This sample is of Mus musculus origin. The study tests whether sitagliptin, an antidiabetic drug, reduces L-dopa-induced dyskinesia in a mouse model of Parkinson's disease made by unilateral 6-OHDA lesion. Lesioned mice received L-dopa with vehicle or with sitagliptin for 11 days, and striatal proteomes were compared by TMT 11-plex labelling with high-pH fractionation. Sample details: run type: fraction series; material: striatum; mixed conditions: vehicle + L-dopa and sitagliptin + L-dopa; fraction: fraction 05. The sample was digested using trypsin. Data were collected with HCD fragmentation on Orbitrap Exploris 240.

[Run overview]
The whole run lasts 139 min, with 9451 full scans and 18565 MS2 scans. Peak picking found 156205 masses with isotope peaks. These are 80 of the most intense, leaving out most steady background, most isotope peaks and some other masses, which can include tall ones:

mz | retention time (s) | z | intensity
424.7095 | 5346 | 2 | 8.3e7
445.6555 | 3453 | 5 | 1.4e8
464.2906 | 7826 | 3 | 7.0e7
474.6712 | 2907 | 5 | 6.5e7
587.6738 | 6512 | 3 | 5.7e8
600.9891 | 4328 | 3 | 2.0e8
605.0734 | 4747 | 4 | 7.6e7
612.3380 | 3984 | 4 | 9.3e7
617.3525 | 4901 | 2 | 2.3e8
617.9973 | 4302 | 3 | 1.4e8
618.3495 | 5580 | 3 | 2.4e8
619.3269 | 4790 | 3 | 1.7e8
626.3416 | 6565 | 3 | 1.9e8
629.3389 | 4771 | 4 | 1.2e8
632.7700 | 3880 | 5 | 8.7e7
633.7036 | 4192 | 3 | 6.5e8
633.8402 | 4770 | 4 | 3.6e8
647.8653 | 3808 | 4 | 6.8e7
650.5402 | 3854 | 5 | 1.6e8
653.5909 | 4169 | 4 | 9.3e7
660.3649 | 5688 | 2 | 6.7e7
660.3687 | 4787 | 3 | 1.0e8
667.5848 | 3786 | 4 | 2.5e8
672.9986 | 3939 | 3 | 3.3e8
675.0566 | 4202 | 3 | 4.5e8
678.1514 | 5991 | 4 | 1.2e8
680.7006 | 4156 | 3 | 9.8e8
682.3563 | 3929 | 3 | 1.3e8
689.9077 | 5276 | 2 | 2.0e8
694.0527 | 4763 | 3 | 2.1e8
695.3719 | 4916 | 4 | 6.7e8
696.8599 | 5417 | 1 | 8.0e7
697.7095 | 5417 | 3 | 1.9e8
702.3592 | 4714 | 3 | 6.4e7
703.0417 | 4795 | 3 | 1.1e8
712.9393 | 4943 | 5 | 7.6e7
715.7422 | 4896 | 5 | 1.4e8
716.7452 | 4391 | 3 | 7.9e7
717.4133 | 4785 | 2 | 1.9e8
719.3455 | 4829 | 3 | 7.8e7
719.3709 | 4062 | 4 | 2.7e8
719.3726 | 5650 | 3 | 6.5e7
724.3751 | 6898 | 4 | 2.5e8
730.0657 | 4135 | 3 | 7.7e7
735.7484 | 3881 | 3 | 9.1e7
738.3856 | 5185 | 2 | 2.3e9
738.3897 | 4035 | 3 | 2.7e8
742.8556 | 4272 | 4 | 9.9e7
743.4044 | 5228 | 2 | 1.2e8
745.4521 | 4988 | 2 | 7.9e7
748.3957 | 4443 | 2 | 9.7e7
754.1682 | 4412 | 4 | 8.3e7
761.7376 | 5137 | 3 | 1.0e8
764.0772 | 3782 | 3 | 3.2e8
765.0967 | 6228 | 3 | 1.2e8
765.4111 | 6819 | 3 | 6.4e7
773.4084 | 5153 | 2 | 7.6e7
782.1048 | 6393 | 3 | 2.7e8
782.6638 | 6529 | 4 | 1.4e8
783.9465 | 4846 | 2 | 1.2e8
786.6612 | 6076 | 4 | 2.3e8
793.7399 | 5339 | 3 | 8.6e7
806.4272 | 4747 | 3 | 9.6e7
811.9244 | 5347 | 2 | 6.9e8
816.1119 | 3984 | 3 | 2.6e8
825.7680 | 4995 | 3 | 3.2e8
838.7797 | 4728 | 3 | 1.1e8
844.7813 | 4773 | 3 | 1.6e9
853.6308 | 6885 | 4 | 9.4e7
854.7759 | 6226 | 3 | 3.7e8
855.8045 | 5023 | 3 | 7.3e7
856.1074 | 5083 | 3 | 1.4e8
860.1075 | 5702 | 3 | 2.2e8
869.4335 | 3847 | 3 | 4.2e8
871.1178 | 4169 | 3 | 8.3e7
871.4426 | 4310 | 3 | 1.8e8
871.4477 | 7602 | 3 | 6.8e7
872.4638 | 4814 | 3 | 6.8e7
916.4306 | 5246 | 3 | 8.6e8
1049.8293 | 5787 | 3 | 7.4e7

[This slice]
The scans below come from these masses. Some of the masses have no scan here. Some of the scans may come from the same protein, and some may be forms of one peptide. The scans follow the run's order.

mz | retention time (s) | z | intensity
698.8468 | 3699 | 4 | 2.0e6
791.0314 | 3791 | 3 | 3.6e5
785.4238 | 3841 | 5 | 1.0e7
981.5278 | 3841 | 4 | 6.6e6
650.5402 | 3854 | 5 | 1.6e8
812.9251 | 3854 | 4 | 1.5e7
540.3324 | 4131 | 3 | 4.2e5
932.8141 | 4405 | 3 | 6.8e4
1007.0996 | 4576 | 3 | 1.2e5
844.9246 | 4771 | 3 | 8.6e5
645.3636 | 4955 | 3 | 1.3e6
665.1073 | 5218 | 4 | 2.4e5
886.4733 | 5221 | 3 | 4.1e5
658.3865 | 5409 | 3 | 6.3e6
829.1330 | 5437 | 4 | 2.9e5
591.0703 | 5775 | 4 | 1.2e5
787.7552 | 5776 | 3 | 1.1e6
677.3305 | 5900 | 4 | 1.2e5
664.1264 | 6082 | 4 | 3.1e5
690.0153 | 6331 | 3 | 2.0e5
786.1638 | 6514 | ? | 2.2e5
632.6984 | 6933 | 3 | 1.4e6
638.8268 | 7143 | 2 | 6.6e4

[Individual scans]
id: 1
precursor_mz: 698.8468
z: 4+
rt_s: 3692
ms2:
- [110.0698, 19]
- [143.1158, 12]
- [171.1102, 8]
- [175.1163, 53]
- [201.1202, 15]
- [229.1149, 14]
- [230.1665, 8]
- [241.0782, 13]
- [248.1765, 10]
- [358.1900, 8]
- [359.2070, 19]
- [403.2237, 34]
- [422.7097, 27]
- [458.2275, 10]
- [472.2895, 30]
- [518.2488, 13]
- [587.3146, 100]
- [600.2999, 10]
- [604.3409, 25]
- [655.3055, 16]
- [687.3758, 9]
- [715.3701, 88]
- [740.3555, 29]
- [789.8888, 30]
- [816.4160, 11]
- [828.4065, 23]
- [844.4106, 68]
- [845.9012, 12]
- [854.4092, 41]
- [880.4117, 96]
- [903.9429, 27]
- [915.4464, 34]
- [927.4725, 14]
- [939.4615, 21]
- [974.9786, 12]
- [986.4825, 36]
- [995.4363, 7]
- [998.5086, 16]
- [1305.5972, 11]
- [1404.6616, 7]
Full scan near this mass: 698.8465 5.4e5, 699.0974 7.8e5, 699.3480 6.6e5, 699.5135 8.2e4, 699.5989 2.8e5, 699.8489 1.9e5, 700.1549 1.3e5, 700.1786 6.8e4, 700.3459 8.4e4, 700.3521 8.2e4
Putative peptide: [TMT6plex]-EIDQEAAVEVSQLRDPQHDLDR, probability 99%
Fragment ions: 175.1163 [y1] | 403.2237 [y3] | 518.2488 [y4] | 655.3055 [y5] | 880.4117 [y7] | 995.4363 [y8] | 740.3555 [y12(2+)] | 789.8888 [y13(2+)] | 854.4092 [y14(2+)] | 903.9429 [y15(2+)] | 939.4615 [y16(2+)] | 974.9786 [y17(2+)] | 359.2070 [b1] | 472.2895 [b2] | 587.3146 [b3] | 715.3701 [b4] | 844.4106 [b5] | 915.4464 [b6] | 986.4825 [b7] | 845.9012 [y14-NH3(2+)] | 687.3758 [a4] | 816.4160 [a5] | 143.1158 [int. AV-CO] | 171.1102 [int. AV] | 201.1202 [int. ID-CO] | 229.1149 [int. ID] | 110.0698 [imm. H] | 230.1665 [intact tag]

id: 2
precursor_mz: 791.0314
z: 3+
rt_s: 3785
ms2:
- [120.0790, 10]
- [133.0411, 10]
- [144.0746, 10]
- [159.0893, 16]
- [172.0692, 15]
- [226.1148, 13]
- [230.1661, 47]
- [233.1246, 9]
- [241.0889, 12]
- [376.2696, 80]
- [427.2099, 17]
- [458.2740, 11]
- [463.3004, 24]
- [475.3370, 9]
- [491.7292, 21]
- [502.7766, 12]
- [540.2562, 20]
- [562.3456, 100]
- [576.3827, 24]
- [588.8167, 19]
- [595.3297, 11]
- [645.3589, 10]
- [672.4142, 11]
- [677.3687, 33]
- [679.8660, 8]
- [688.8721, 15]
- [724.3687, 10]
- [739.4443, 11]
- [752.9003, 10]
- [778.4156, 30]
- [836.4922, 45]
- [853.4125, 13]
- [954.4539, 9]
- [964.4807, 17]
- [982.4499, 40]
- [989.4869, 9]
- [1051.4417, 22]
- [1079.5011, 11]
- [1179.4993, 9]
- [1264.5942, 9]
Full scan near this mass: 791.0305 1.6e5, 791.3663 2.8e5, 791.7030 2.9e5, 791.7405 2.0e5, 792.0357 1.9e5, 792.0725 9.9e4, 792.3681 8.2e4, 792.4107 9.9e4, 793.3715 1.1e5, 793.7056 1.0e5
Putative peptide: NGSC[Carbamidomethyl]FLRTDQLDGETDWK[TMT6plex], probability 99%
Fragment ions: 376.2696 [y1] | 562.3456 [y2] | 677.3687 [y3] | 778.4156 [y4] | 964.4807 [y6] | 1079.5011 [y7] | 540.2562 [y7(2+)] | 172.0692 [b2] | 1051.4417 [b9] | 1179.4993 [b10] | 241.0889 [b3-H2O] | 144.0746 [a2] | 120.0790 [imm. F] | 133.0411 [imm. C(cam)] | 159.0893 [imm. W] | 230.1661 [intact tag]

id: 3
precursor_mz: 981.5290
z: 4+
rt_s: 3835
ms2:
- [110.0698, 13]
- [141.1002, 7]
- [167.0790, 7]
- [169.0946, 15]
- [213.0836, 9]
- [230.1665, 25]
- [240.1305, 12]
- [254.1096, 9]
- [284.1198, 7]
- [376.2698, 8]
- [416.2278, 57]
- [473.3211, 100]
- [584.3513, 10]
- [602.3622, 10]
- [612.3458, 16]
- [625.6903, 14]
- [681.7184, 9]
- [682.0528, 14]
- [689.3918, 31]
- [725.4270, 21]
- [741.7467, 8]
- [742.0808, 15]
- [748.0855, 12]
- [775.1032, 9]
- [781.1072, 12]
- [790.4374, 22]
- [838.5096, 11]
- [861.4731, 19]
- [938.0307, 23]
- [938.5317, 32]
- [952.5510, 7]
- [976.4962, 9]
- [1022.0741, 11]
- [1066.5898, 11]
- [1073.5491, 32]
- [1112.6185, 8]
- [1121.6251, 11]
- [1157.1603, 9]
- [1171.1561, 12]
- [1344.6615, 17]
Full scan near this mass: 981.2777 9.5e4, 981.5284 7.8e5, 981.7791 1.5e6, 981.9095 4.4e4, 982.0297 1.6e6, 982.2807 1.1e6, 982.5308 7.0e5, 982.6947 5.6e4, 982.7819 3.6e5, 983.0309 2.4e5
Putative peptide: [TMT6plex]-ADPVLLNNHSNLK[TMT6plex]PAPTVPAAPSSPDATSEPK[TMT6plex], probability 99%
Fragment ions: 376.2698 [y1] | 473.3211 [y2] | 602.3622 [y3] | 689.3918 [y4] | 790.4374 [y5] | 861.4731 [y6] | 976.4962 [y7] | 1073.5491 [y8] | 1344.6615 [y11] | 416.2278 [b2] | 612.3458 [b4] | 725.4270 [b5] | 838.5096 [b6] | 952.5510 [b7] | 1066.5898 [b8] | 938.0307 [b13(2+)] | 625.6903 [b13(3+)] | 1022.0741 [b15(2+)] | 681.7184 [b15(3+)] | 584.3513 [y3-H2O] | 1112.6185 [b17-NH3(2+)] | 141.1002 [int. PA-CO] | 169.0946 [int. PA] | 213.0836 [int. DP] | 240.1305 [int. PAA] | 284.1198 [int. PDA] | 110.0698 [imm. H] | 230.1665 [intact tag] | 682.0528 [b15(3+) iso1] | 938.5317 [b13(2+) iso1]

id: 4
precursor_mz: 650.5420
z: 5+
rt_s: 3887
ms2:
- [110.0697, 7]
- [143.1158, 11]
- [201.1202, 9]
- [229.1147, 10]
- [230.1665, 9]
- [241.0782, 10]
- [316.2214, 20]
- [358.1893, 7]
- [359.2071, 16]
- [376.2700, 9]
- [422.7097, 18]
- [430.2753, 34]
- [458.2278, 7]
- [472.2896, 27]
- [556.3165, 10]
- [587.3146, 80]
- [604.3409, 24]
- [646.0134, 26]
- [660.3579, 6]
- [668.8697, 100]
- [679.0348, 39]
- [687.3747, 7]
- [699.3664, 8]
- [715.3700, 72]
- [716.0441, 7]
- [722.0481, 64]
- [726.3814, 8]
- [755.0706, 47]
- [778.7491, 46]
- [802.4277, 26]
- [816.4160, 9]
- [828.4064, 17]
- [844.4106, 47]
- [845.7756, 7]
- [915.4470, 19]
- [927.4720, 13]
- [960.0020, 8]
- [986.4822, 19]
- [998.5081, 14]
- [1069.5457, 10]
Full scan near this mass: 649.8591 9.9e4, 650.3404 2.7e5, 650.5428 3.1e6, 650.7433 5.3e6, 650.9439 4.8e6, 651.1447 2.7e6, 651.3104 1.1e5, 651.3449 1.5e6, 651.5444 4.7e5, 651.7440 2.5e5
Compared with scan 1, this peptide measures about 456.32 Da heavier. Recurring here: that scan's b1, b2, b3, b4, b5, b6 and b7.
Putative peptide: [TMT6plex]-EIDQEAAVEVSQLRDPQHDLDRVK[TMT6plex], probability 99%
Fragment ions: 376.2700 [y1] | 316.2214 [y3(2+)] | 430.2753 [y5(2+)] | 556.3165 [y7(2+)] | 668.8697 [y9(2+)] | 726.3814 [y10(2+)] | 646.0134 [y14(3+)] | 679.0348 [y15(3+)] | 722.0481 [y16(3+)] | 755.0706 [y17(3+)] | 778.7491 [y18(3+)] | 802.4277 [y19(3+)] | 359.2071 [b1] | 472.2896 [b2] | 587.3146 [b3] | 715.3700 [b4] | 844.4106 [b5] | 915.4470 [b6] | 986.4822 [b7] | 660.3579 [y9-NH3(2+)] | 960.0020 [y14-NH3(2+)] | 687.3747 [a4] | 816.4160 [a5] | 201.1202 [int. ID-CO] | 229.1147 [int. ID] | 110.0697 [imm. H] | 230.1665 [intact tag]

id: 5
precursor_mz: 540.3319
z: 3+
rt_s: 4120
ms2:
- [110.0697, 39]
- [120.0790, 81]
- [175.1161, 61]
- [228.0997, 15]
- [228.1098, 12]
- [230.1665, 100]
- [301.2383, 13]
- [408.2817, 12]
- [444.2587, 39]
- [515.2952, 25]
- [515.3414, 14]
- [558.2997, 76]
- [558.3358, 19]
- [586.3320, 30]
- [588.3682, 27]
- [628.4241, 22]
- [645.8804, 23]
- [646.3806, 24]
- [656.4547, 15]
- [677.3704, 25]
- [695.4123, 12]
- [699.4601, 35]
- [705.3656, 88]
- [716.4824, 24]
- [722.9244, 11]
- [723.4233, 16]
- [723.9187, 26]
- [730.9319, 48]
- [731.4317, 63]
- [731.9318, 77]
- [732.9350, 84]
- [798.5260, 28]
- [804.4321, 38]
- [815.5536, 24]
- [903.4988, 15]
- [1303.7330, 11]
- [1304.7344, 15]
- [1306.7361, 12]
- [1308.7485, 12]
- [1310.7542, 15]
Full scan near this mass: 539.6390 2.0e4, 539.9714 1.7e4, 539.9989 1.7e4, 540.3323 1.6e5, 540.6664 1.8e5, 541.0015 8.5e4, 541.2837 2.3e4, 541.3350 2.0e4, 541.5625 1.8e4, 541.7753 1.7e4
Putative peptide: [TMT6plex]-VDNFVVALK[TMT6plex]R, probability 99%
Fragment ions: 175.1161 [y1] | 716.4824 [y4] | 815.5536 [y5] | 408.2817 [y5(2+)] | 588.3682 [y8(2+)] | 645.8804 [y9(2+)] | 444.2587 [b2] | 558.2997 [b3] | 705.3656 [b4] | 804.4321 [b5] | 903.4988 [b6] | 515.3414 [y2-NH3] | 628.4241 [y3-NH3] | 699.4601 [y4-NH3] | 798.5260 [y5-NH3] | 301.2383 [a1] | 677.3704 [a4] | 120.0790 [imm. F] | 230.1665 [intact tag] | 646.3806 [y9(2+) iso1]

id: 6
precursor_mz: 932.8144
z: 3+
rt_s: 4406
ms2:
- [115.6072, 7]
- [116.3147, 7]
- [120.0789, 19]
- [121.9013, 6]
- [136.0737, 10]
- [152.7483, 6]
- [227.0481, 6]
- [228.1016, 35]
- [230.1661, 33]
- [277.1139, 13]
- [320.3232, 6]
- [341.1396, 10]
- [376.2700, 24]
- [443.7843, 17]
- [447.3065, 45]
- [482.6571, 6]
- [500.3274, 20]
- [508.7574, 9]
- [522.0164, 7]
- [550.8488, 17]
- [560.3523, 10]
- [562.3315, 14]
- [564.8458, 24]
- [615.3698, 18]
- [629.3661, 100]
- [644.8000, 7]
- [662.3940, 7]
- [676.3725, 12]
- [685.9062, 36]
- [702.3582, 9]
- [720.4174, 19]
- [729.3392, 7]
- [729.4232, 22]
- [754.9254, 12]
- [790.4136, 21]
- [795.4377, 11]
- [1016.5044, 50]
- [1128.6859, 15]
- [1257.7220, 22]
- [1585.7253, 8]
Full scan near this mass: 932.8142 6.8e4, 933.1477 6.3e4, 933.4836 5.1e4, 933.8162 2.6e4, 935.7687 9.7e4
Putative peptide: [TMT6plex]-AK[TMT6plex]EVLEEISC[Carbamidomethyl]YPENNDAK[TMT6plex], probability 99%
Fragment ions: 376.2700 [y1] | 447.3065 [y2] | 562.3315 [y3] | 676.3725 [y4] | 790.4136 [y5] | 1016.5044 [y7] | 508.7574 [y7(2+)] | 443.7843 [b4(2+)] | 500.3274 [b5(2+)] | 1128.6859 [b6] | 564.8458 [b6(2+)] | 1257.7220 [b7] | 629.3661 [b7(2+)] | 685.9062 [b8(2+)] | 729.4232 [b9(2+)] | 720.4174 [b9-H2O(2+)] | 341.1396 [int. PEN] | 136.0737 [imm. Y] | 230.1661 [intact tag]

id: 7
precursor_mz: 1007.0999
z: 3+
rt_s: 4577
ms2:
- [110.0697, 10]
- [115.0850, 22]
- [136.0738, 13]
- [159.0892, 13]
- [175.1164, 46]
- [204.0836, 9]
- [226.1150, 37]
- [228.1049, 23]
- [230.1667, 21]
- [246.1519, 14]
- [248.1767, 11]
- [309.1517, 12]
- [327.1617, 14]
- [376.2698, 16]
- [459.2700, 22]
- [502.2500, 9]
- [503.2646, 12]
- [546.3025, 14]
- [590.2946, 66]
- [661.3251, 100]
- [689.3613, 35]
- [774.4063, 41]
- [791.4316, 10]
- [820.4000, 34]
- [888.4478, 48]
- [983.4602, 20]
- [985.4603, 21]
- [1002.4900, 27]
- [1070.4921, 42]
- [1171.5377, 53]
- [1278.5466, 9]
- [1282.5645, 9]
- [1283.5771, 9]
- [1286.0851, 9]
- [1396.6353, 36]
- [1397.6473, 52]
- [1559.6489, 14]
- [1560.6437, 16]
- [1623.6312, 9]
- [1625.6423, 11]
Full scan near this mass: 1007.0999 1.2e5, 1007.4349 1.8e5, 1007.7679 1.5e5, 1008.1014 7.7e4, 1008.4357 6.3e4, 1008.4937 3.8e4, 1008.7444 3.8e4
Putative peptide: [TMT6plex]-TQSDLNNM[Oxidation]EDDDPQTSYMVSAWAR, probability 99%
Fragment ions: 175.1164 [y1] | 246.1519 [y2] | 503.2646 [y4] | 590.2946 [y5] | 689.3613 [y6] | 820.4000 [y7] | 983.4602 [y8] | 1070.4921 [y9] | 1171.5377 [y10] | 1396.6353 [y12] | 459.2700 [b2] | 546.3025 [b3] | 661.3251 [b4] | 774.4063 [b5] | 888.4478 [b6] | 1002.4900 [b7] | 1623.6312 [b12] | 1282.5645 [y11-NH3] | 985.4603 [b7-NH3] | 1559.6489 [b12-CH4SO] | 226.1150 [int. PQ] | 309.1517 [int. PQT-H2O] | 327.1617 [int. PQT] | 136.0738 [imm. Y] | 159.0892 [imm. W] | 230.1667 [intact tag] | 1283.5771 [y11-NH3 iso1] | 1397.6473 [y12 iso1] | 1560.6437 [b12-CH4SO iso1]

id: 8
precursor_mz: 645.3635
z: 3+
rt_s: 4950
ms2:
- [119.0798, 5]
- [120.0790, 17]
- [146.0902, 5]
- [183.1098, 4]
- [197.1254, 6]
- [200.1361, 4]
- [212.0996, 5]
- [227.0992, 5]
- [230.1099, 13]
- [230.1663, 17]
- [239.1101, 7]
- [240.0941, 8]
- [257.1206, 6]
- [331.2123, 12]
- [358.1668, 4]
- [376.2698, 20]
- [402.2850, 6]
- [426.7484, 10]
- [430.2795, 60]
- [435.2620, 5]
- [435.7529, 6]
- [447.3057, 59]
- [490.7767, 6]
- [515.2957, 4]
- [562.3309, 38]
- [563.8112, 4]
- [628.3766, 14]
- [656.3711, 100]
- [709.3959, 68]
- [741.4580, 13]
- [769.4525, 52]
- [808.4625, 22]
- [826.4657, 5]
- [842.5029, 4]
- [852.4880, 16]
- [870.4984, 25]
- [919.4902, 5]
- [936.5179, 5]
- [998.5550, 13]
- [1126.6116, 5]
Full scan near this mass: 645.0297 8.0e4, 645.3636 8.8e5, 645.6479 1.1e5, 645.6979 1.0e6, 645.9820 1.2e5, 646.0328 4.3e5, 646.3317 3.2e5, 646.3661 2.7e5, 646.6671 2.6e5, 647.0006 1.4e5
Putative peptide: [TMT6plex]-TVPELTQQVFDAK[TMT6plex], probability 99%
Fragment ions: 376.2698 [y1] | 447.3057 [y2] | 562.3309 [y3] | 709.3959 [y4] | 808.4625 [y5] | 936.5179 [y6] | 331.2123 [b1] | 430.2795 [b2] | 656.3711 [b4] | 769.4525 [b5] | 870.4984 [b6] | 998.5550 [b7] | 1126.6116 [b8] | 919.4902 [y6-NH3] | 852.4880 [b6-H2O] | 402.2850 [a2] | 628.3766 [a4] | 741.4580 [a5] | 842.5029 [a6] | 197.1254 [int. VP] | 212.0996 [int. TQ-H2O] | 227.0992 [int. PE] | 230.1099 [int. TQ] | 257.1206 [int. QQ] | 358.1668 [int. TQQ] | 120.0790 [imm. F] | 230.1663 [intact tag]

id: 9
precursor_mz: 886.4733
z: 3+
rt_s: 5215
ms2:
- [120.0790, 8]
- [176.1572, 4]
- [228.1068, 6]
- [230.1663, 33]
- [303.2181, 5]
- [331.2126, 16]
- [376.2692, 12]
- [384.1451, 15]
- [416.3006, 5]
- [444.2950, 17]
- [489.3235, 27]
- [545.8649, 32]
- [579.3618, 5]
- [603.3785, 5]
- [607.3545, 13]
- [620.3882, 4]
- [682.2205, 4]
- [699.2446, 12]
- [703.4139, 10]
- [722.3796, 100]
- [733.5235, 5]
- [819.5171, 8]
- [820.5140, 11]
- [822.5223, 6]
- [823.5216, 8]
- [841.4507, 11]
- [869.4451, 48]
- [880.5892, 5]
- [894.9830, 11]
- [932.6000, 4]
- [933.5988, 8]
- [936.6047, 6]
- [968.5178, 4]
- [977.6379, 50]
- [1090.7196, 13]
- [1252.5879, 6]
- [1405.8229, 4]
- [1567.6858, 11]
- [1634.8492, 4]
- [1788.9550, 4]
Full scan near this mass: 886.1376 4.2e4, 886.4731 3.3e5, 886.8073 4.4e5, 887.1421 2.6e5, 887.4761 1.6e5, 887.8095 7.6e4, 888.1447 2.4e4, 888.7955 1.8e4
Putative peptide: [TMT6plex]-TLYDFPGNDAEDLPFK[TMT6plex]K[TMT6plex], probability 99%
Fragment ions: 376.2692 [y1] | 733.5235 [y2] | 880.5892 [y3] | 977.6379 [y4] | 489.3235 [y4(2+)] | 1090.7196 [y5] | 545.8649 [y5(2+)] | 603.3785 [y6(2+)] | 1405.8229 [y8] | 703.4139 [y8(2+)] | 1788.9550 [y12] | 894.9830 [y12(2+)] | 968.5178 [y13(2+)] | 331.2126 [b1] | 444.2950 [b2] | 607.3545 [b3] | 722.3796 [b4] | 869.4451 [b5] | 1252.5879 [b9] | 1567.6858 [b12] | 303.2181 [a1] | 416.3006 [a2] | 579.3618 [a3] | 841.4507 [a5] | 384.1451 [int. PGND] | 120.0790 [imm. F] | 230.1663 [intact tag]

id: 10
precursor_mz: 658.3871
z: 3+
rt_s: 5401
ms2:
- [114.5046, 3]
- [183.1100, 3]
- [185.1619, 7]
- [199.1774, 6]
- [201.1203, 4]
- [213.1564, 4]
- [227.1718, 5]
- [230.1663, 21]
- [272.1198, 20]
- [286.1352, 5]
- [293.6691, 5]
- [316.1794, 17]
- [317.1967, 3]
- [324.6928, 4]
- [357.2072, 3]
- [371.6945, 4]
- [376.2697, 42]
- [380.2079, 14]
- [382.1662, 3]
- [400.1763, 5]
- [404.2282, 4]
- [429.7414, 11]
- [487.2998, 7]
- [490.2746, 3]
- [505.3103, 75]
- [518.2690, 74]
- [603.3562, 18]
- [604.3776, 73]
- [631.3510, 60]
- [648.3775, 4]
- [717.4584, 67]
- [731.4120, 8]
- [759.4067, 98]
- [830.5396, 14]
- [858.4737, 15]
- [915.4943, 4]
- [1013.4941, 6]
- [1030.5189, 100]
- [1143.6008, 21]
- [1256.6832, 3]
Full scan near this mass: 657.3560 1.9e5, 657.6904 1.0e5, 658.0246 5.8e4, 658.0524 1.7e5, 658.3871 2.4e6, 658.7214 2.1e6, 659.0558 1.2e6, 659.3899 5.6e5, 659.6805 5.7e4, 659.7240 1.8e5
Putative peptide: [TMT6plex]-SSNIQVGDLILVEK[TMT6plex], probability 99%
Fragment ions: 376.2697 [y1] | 505.3103 [y2] | 604.3776 [y3] | 717.4584 [y4] | 830.5396 [y5] | 317.1967 [b1] | 404.2282 [b2] | 518.2690 [b3] | 631.3510 [b4] | 759.4067 [b5] | 858.4737 [b6] | 915.4943 [b7] | 1030.5189 [b8] | 1143.6008 [b9] | 1256.6832 [b10] | 487.2998 [y2-H2O] | 1013.4941 [b8-NH3] | 490.2746 [a3] | 603.3562 [a4] | 731.4120 [a5] | 185.1619 [int. LV-CO] | 199.1774 [int. LI-CO] | 213.1564 [int. LV] | 227.1718 [int. LI] | 272.1198 [int. VGD] | 286.1352 [int. GDL] | 400.1763 [int. QVGD] | 230.1663 [intact tag]

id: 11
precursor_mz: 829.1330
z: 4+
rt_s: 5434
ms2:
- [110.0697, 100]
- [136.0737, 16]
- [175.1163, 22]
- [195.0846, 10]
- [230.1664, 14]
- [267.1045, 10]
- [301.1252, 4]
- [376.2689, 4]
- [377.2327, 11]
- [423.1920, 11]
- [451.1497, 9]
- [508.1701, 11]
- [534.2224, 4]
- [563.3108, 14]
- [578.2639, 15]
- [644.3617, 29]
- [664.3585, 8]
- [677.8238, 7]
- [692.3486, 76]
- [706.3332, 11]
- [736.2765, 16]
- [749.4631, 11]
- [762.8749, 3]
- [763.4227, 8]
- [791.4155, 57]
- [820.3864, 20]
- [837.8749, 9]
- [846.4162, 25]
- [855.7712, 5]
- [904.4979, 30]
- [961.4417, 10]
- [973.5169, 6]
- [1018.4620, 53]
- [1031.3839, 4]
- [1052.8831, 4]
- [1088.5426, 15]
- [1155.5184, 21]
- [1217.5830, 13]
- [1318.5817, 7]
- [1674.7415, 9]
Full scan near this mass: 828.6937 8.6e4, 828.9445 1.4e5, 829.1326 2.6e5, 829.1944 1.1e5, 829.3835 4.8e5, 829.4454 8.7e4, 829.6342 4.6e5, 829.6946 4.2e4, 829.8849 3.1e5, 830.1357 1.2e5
Putative peptide: [TMT6plex]-FWEVIS[Dehydrated]DEHGIDPTGTYHGDSDLQLDR, probability 60%; [TMT6plex]-FWEVISD[Dehydrated]EHGIDPTGTYHGDSDLQLDR, probability 20%
The site of the modification is ambiguous.
Fragment ions under the best match: 175.1163 [y1] | 644.3617 [y5] | 846.4162 [y7] | 961.4417 [y8] | 1018.4620 [y9] | 1155.5184 [y10] | 578.2639 [y10(2+)] | 1318.5817 [y11] | 1674.7415 [y15] | 837.8749 [y15(2+)] | 377.2327 [b1] | 563.3108 [b2] | 692.3486 [b3] | 791.4155 [b4] | 904.4979 [b5] | 973.5169 [b6] | 1088.5426 [b7] | 1217.5830 [b8] | 677.8238 [b9(2+)] | 706.3332 [b10(2+)] | 762.8749 [b11(2+)] | 820.3864 [b12(2+)] | 664.3585 [a3] | 763.4227 [a4] | 195.0846 [int. HG] | 267.1045 [int. EH] | 301.1252 [int. YH] | 423.1920 [int. HGID] | 451.1497 [int. S[Dehydrated]DEH] | 110.0697 [imm. H] | 136.0737 [imm. Y] | 230.1664 [intact tag]

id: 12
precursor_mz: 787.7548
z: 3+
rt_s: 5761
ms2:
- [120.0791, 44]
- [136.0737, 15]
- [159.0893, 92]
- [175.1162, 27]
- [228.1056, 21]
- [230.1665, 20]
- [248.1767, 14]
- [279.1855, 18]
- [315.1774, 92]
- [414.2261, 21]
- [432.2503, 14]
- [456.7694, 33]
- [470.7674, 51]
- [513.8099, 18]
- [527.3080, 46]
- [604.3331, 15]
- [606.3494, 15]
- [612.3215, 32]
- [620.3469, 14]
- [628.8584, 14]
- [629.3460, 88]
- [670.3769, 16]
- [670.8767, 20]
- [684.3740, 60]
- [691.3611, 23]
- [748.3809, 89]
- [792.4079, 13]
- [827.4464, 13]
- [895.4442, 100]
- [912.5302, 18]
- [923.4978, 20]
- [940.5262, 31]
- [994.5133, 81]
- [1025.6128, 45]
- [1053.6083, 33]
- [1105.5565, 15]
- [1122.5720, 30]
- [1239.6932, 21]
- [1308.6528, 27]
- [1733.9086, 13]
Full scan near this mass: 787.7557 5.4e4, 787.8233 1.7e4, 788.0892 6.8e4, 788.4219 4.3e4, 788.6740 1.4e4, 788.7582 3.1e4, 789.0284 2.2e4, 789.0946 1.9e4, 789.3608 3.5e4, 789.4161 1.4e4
Putative peptide: [TMT6plex]-RQDPTLLWQVFGSATGVTR, probability 99%
Fragment ions: 175.1162 [y1] | 432.2503 [y4] | 604.3331 [y6] | 691.3611 [y7] | 748.3809 [y8] | 895.4442 [y9] | 994.5133 [y10] | 1122.5720 [y11] | 1308.6528 [y12] | 629.3460 [b3] | 315.1774 [b3(2+)] | 827.4464 [b5] | 414.2261 [b5(2+)] | 940.5262 [b6] | 470.7674 [b6(2+)] | 1053.6083 [b7] | 527.3080 [b7(2+)] | 1239.6932 [b8] | 620.3469 [b8(2+)] | 684.3740 [b9(2+)] | 1105.5565 [y11-NH3] | 612.3215 [b3-NH3] | 923.4978 [b6-NH3] | 912.5302 [a6] | 1025.6128 [a7] | 120.0791 [imm. F] | 159.0893 [imm. W] | 230.1665 [intact tag]

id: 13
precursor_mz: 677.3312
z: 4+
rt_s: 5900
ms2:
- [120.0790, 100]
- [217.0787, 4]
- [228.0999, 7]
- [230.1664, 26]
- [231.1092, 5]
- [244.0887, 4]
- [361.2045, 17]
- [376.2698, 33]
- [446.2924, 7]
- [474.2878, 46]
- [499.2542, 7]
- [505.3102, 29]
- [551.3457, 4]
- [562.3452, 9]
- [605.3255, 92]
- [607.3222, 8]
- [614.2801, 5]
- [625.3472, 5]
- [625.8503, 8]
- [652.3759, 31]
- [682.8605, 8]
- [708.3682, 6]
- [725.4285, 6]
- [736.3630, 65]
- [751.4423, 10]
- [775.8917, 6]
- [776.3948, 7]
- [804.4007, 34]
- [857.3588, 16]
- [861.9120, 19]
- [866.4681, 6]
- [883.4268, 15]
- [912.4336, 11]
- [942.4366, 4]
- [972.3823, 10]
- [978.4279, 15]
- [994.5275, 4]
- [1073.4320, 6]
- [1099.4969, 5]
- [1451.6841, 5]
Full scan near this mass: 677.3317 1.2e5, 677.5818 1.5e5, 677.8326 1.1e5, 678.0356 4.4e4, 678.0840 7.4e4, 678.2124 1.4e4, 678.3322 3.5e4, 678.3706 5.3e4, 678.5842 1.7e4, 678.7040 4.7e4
Putative peptide: [TMT6plex]-MIMMFTDGGEDRVQDVFEK[TMT6plex], probability 99%
Fragment ions: 376.2698 [y1] | 505.3102 [y2] | 652.3759 [y3] | 751.4423 [y4] | 866.4681 [y5] | 994.5275 [y6] | 625.3472 [y8(2+)] | 682.8605 [y9(2+)] | 775.8917 [y11(2+)] | 804.4007 [y12(2+)] | 861.9120 [y13(2+)] | 912.4336 [y14(2+)] | 361.2045 [b1] | 474.2878 [b2] | 605.3255 [b3] | 736.3630 [b4] | 883.4268 [b5] | 1099.4969 [b7] | 978.4279 [b15(2+)] | 446.2924 [a2] | 708.3682 [a4] | 217.0787 [int. TD] | 244.0887 [int. QD] | 499.2542 [int. DRVQ] | 120.0790 [imm. F] | 230.1664 [intact tag] | 776.3948 [y11(2+) iso1]

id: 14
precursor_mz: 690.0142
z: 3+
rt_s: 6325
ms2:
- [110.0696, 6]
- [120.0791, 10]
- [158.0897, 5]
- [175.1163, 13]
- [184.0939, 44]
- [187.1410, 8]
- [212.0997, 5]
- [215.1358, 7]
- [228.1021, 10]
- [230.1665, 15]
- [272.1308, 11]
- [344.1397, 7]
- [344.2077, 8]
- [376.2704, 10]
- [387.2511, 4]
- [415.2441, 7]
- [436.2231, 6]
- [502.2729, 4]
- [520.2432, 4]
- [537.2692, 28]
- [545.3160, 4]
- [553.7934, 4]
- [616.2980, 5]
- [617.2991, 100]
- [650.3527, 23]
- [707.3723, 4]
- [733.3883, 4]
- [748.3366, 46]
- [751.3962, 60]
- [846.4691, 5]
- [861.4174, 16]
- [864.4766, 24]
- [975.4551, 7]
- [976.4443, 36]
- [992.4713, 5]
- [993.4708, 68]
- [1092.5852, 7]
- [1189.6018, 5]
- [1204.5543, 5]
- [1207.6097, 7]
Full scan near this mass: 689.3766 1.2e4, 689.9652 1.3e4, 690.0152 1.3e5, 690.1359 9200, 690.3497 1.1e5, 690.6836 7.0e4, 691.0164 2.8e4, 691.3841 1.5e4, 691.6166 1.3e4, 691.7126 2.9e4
Putative peptide: [TMT6plex]-NASDMIDK[Succinyl]LTLTFNR, probability 90%
Fragment ions: 175.1163 [y1] | 436.2231 [y3] | 537.2692 [y4] | 650.3527 [y5] | 751.3962 [y6] | 864.4766 [y7] | 1092.5852 [y8] | 1207.6097 [y9] | 344.2077 [b1] | 415.2441 [b2] | 502.2729 [b3] | 617.2991 [b4] | 748.3366 [b5] | 861.4174 [b6] | 976.4443 [b7] | 1204.5543 [b8] | 158.0897 [y1-NH3] | 272.1308 [y2-NH3] | 520.2432 [y4-NH3] | 733.3883 [y6-H2O] | 846.4691 [y7-H2O] | 1189.6018 [y9-H2O] | 387.2511 [a2] | 187.1410 [int. LT-CO] | 215.1358 [int. LT] | 344.1397 [int. DK[Succinyl]] | 120.0791 [imm. F] | 230.1665 [intact tag]

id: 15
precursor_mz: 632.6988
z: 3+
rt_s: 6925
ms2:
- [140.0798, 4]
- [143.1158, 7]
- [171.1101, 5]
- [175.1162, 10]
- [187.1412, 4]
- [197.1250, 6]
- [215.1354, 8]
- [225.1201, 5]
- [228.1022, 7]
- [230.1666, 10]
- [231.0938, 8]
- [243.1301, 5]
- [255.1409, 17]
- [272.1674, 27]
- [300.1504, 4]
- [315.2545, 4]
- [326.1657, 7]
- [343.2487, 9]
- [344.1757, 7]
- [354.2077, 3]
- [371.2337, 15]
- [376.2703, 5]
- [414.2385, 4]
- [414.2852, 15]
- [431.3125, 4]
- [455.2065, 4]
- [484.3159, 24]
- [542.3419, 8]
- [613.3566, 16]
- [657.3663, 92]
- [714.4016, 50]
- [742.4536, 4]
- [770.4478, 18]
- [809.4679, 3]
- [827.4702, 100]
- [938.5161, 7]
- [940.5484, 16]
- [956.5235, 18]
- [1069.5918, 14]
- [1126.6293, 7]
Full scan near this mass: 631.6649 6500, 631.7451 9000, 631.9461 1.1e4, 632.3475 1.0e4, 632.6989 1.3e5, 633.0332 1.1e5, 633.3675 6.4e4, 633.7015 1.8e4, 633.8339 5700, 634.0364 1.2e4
Putative peptide: [TMT6plex]-IAQDLGLELTELVPR, probability 99%
Fragment ions: 175.1162 [y1] | 272.1674 [y2] | 371.2337 [y3] | 484.3159 [y4] | 613.3566 [y5] | 714.4016 [y6] | 956.5235 [y8] | 1126.6293 [y10] | 343.2487 [b1] | 414.2852 [b2] | 542.3419 [b3] | 657.3663 [b4] | 770.4478 [b5] | 827.4702 [b6] | 940.5484 [b7] | 1069.5918 [b8] | 255.1409 [y2-NH3] | 354.2077 [y3-NH3] | 938.5161 [y8-H2O] | 315.2545 [a1] | 742.4536 [a5] | 143.1158 [int. LG-CO] | 171.1101 [int. LG] | 187.1412 [int. LT-CO] | 197.1250 [int. VP] | 215.1354 [int. LT] | 225.1201 [int. LE-H2O] | 231.0938 [int. TE] | 243.1301 [int. LE] | 300.1504 [int. GLE] | 326.1657 [int. ELT-H2O] | 344.1757 [int. ELT] | 230.1666 [intact tag]

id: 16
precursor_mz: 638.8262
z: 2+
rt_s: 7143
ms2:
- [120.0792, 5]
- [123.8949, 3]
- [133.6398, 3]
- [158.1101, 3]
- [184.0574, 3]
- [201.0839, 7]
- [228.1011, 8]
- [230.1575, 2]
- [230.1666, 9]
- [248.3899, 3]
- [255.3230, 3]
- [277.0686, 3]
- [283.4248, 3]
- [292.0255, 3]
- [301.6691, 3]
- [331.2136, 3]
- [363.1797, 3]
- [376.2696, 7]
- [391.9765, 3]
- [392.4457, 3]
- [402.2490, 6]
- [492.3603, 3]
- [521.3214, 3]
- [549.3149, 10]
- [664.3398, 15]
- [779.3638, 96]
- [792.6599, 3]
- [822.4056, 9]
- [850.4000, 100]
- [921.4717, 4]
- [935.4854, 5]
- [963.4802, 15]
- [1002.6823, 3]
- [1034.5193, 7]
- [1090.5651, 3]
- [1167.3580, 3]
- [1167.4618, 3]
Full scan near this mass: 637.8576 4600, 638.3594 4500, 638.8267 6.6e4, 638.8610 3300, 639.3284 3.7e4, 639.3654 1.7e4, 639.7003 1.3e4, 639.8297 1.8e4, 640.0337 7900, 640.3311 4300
Putative peptide: [Acetyl]-ASLLC[Carbamidomethyl]C[Carbamidomethyl]GPK[TMT6plex], probability 90%
Fragment ions: 376.2696 [y1] | 850.4000 [y5] | 963.4802 [y6] | 201.0839 [b2]

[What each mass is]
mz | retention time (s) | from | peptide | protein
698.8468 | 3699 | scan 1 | [TMT6plex]-EIDQEAAVEVSQLRDPQHDLDR | Uqcrfs1
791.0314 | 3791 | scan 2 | NGSC[Carbamidomethyl]FLRTDQLDGETDWK[TMT6plex] | Atp9a
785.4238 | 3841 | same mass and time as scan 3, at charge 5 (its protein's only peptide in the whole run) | [TMT6plex]-ADPVLLNNHSNLK[TMT6plex]PAPTVPAAPSSPDATSEPK[TMT6plex] | Cend1 (rests on one peptide)
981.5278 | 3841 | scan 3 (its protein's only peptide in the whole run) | [TMT6plex]-ADPVLLNNHSNLK[TMT6plex]PAPTVPAAPSSPDATSEPK[TMT6plex] | Cend1 (rests on one peptide)
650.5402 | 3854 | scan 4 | [TMT6plex]-EIDQEAAVEVSQLRDPQHDLDRVK[TMT6plex] | Uqcrfs1
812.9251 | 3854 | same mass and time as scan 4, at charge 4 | [TMT6plex]-EIDQEAAVEVSQLRDPQHDLDRVK[TMT6plex] | Uqcrfs1
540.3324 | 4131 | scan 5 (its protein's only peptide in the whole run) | [TMT6plex]-VDNFVVALK[TMT6plex]R | Ric1 (rests on one peptide)
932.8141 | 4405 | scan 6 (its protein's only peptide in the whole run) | [TMT6plex]-AK[TMT6plex]EVLEEISC[Carbamidomethyl]YPENNDAK[TMT6plex] | Cask (rests on one peptide)
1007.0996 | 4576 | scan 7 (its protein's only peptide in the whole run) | [TMT6plex]-TQSDLNNM[Oxidation]EDDDPQTSYMVSAWAR | Ranbp6 (rests on one peptide)
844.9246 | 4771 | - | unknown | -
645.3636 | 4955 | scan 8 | [TMT6plex]-TVPELTQQVFDAK[TMT6plex] | Tubb5
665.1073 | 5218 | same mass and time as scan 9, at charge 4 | [TMT6plex]-TLYDFPGNDAEDLPFK[TMT6plex]K[TMT6plex] | Crkl
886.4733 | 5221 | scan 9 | [TMT6plex]-TLYDFPGNDAEDLPFK[TMT6plex]K[TMT6plex] | Crkl
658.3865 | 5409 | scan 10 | [TMT6plex]-SSNIQVGDLILVEK[TMT6plex] | Atp9a
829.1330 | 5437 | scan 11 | [TMT6plex]-FWEVIS[Dehydrated]DEHGIDPTGTYHGDSDLQLDR (site uncertain) | Tubb5
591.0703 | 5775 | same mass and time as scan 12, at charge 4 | [TMT6plex]-RQDPTLLWQVFGSATGVTR | Cacna2d2
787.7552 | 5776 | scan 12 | [TMT6plex]-RQDPTLLWQVFGSATGVTR | Cacna2d2
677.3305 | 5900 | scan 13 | [TMT6plex]-MIMMFTDGGEDRVQDVFEK[TMT6plex] | Cacna2d2
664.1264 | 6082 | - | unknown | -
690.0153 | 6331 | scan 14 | [TMT6plex]-NASDMIDK[Succinyl]LTLTFNR | Atp5f1c
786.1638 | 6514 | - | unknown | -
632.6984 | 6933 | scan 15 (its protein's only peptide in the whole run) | [TMT6plex]-IAQDLGLELTELVPR | Pcdha5 (or a close relative) (rests on one peptide)
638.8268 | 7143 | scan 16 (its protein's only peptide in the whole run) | [Acetyl]-ASLLC[Carbamidomethyl]C[Carbamidomethyl]GPK[TMT6plex] | Rnasek (rests on one peptide)

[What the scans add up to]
- Scans 1 and 4: 2 peptides of Cytochrome b-c1 complex subunit Rieske, mitochondrial (Uqcrfs1, Q9CR68). These scans cover residues 183-206 of its 274 residues.
- Scans 2 and 10: 2 peptides of Probable phospholipid-transporting ATPase IIA (Atp9a, O70228). These scans cover residues 152-165 and 182-199 of its 1047 residues.
- Scans 8 and 11: 2 peptides of Tubulin beta-5 chain (Tubb5, P99024). These scans cover residues 20-46 and 285-297 of its 444 residues.
- Scans 12 and 13: 2 peptides of Voltage-dependent calcium channel subunit alpha-2/delta-2 (Cacna2d2, Q6PHS9). These scans cover residues 243-261 and 398-416 of its 1154 residues.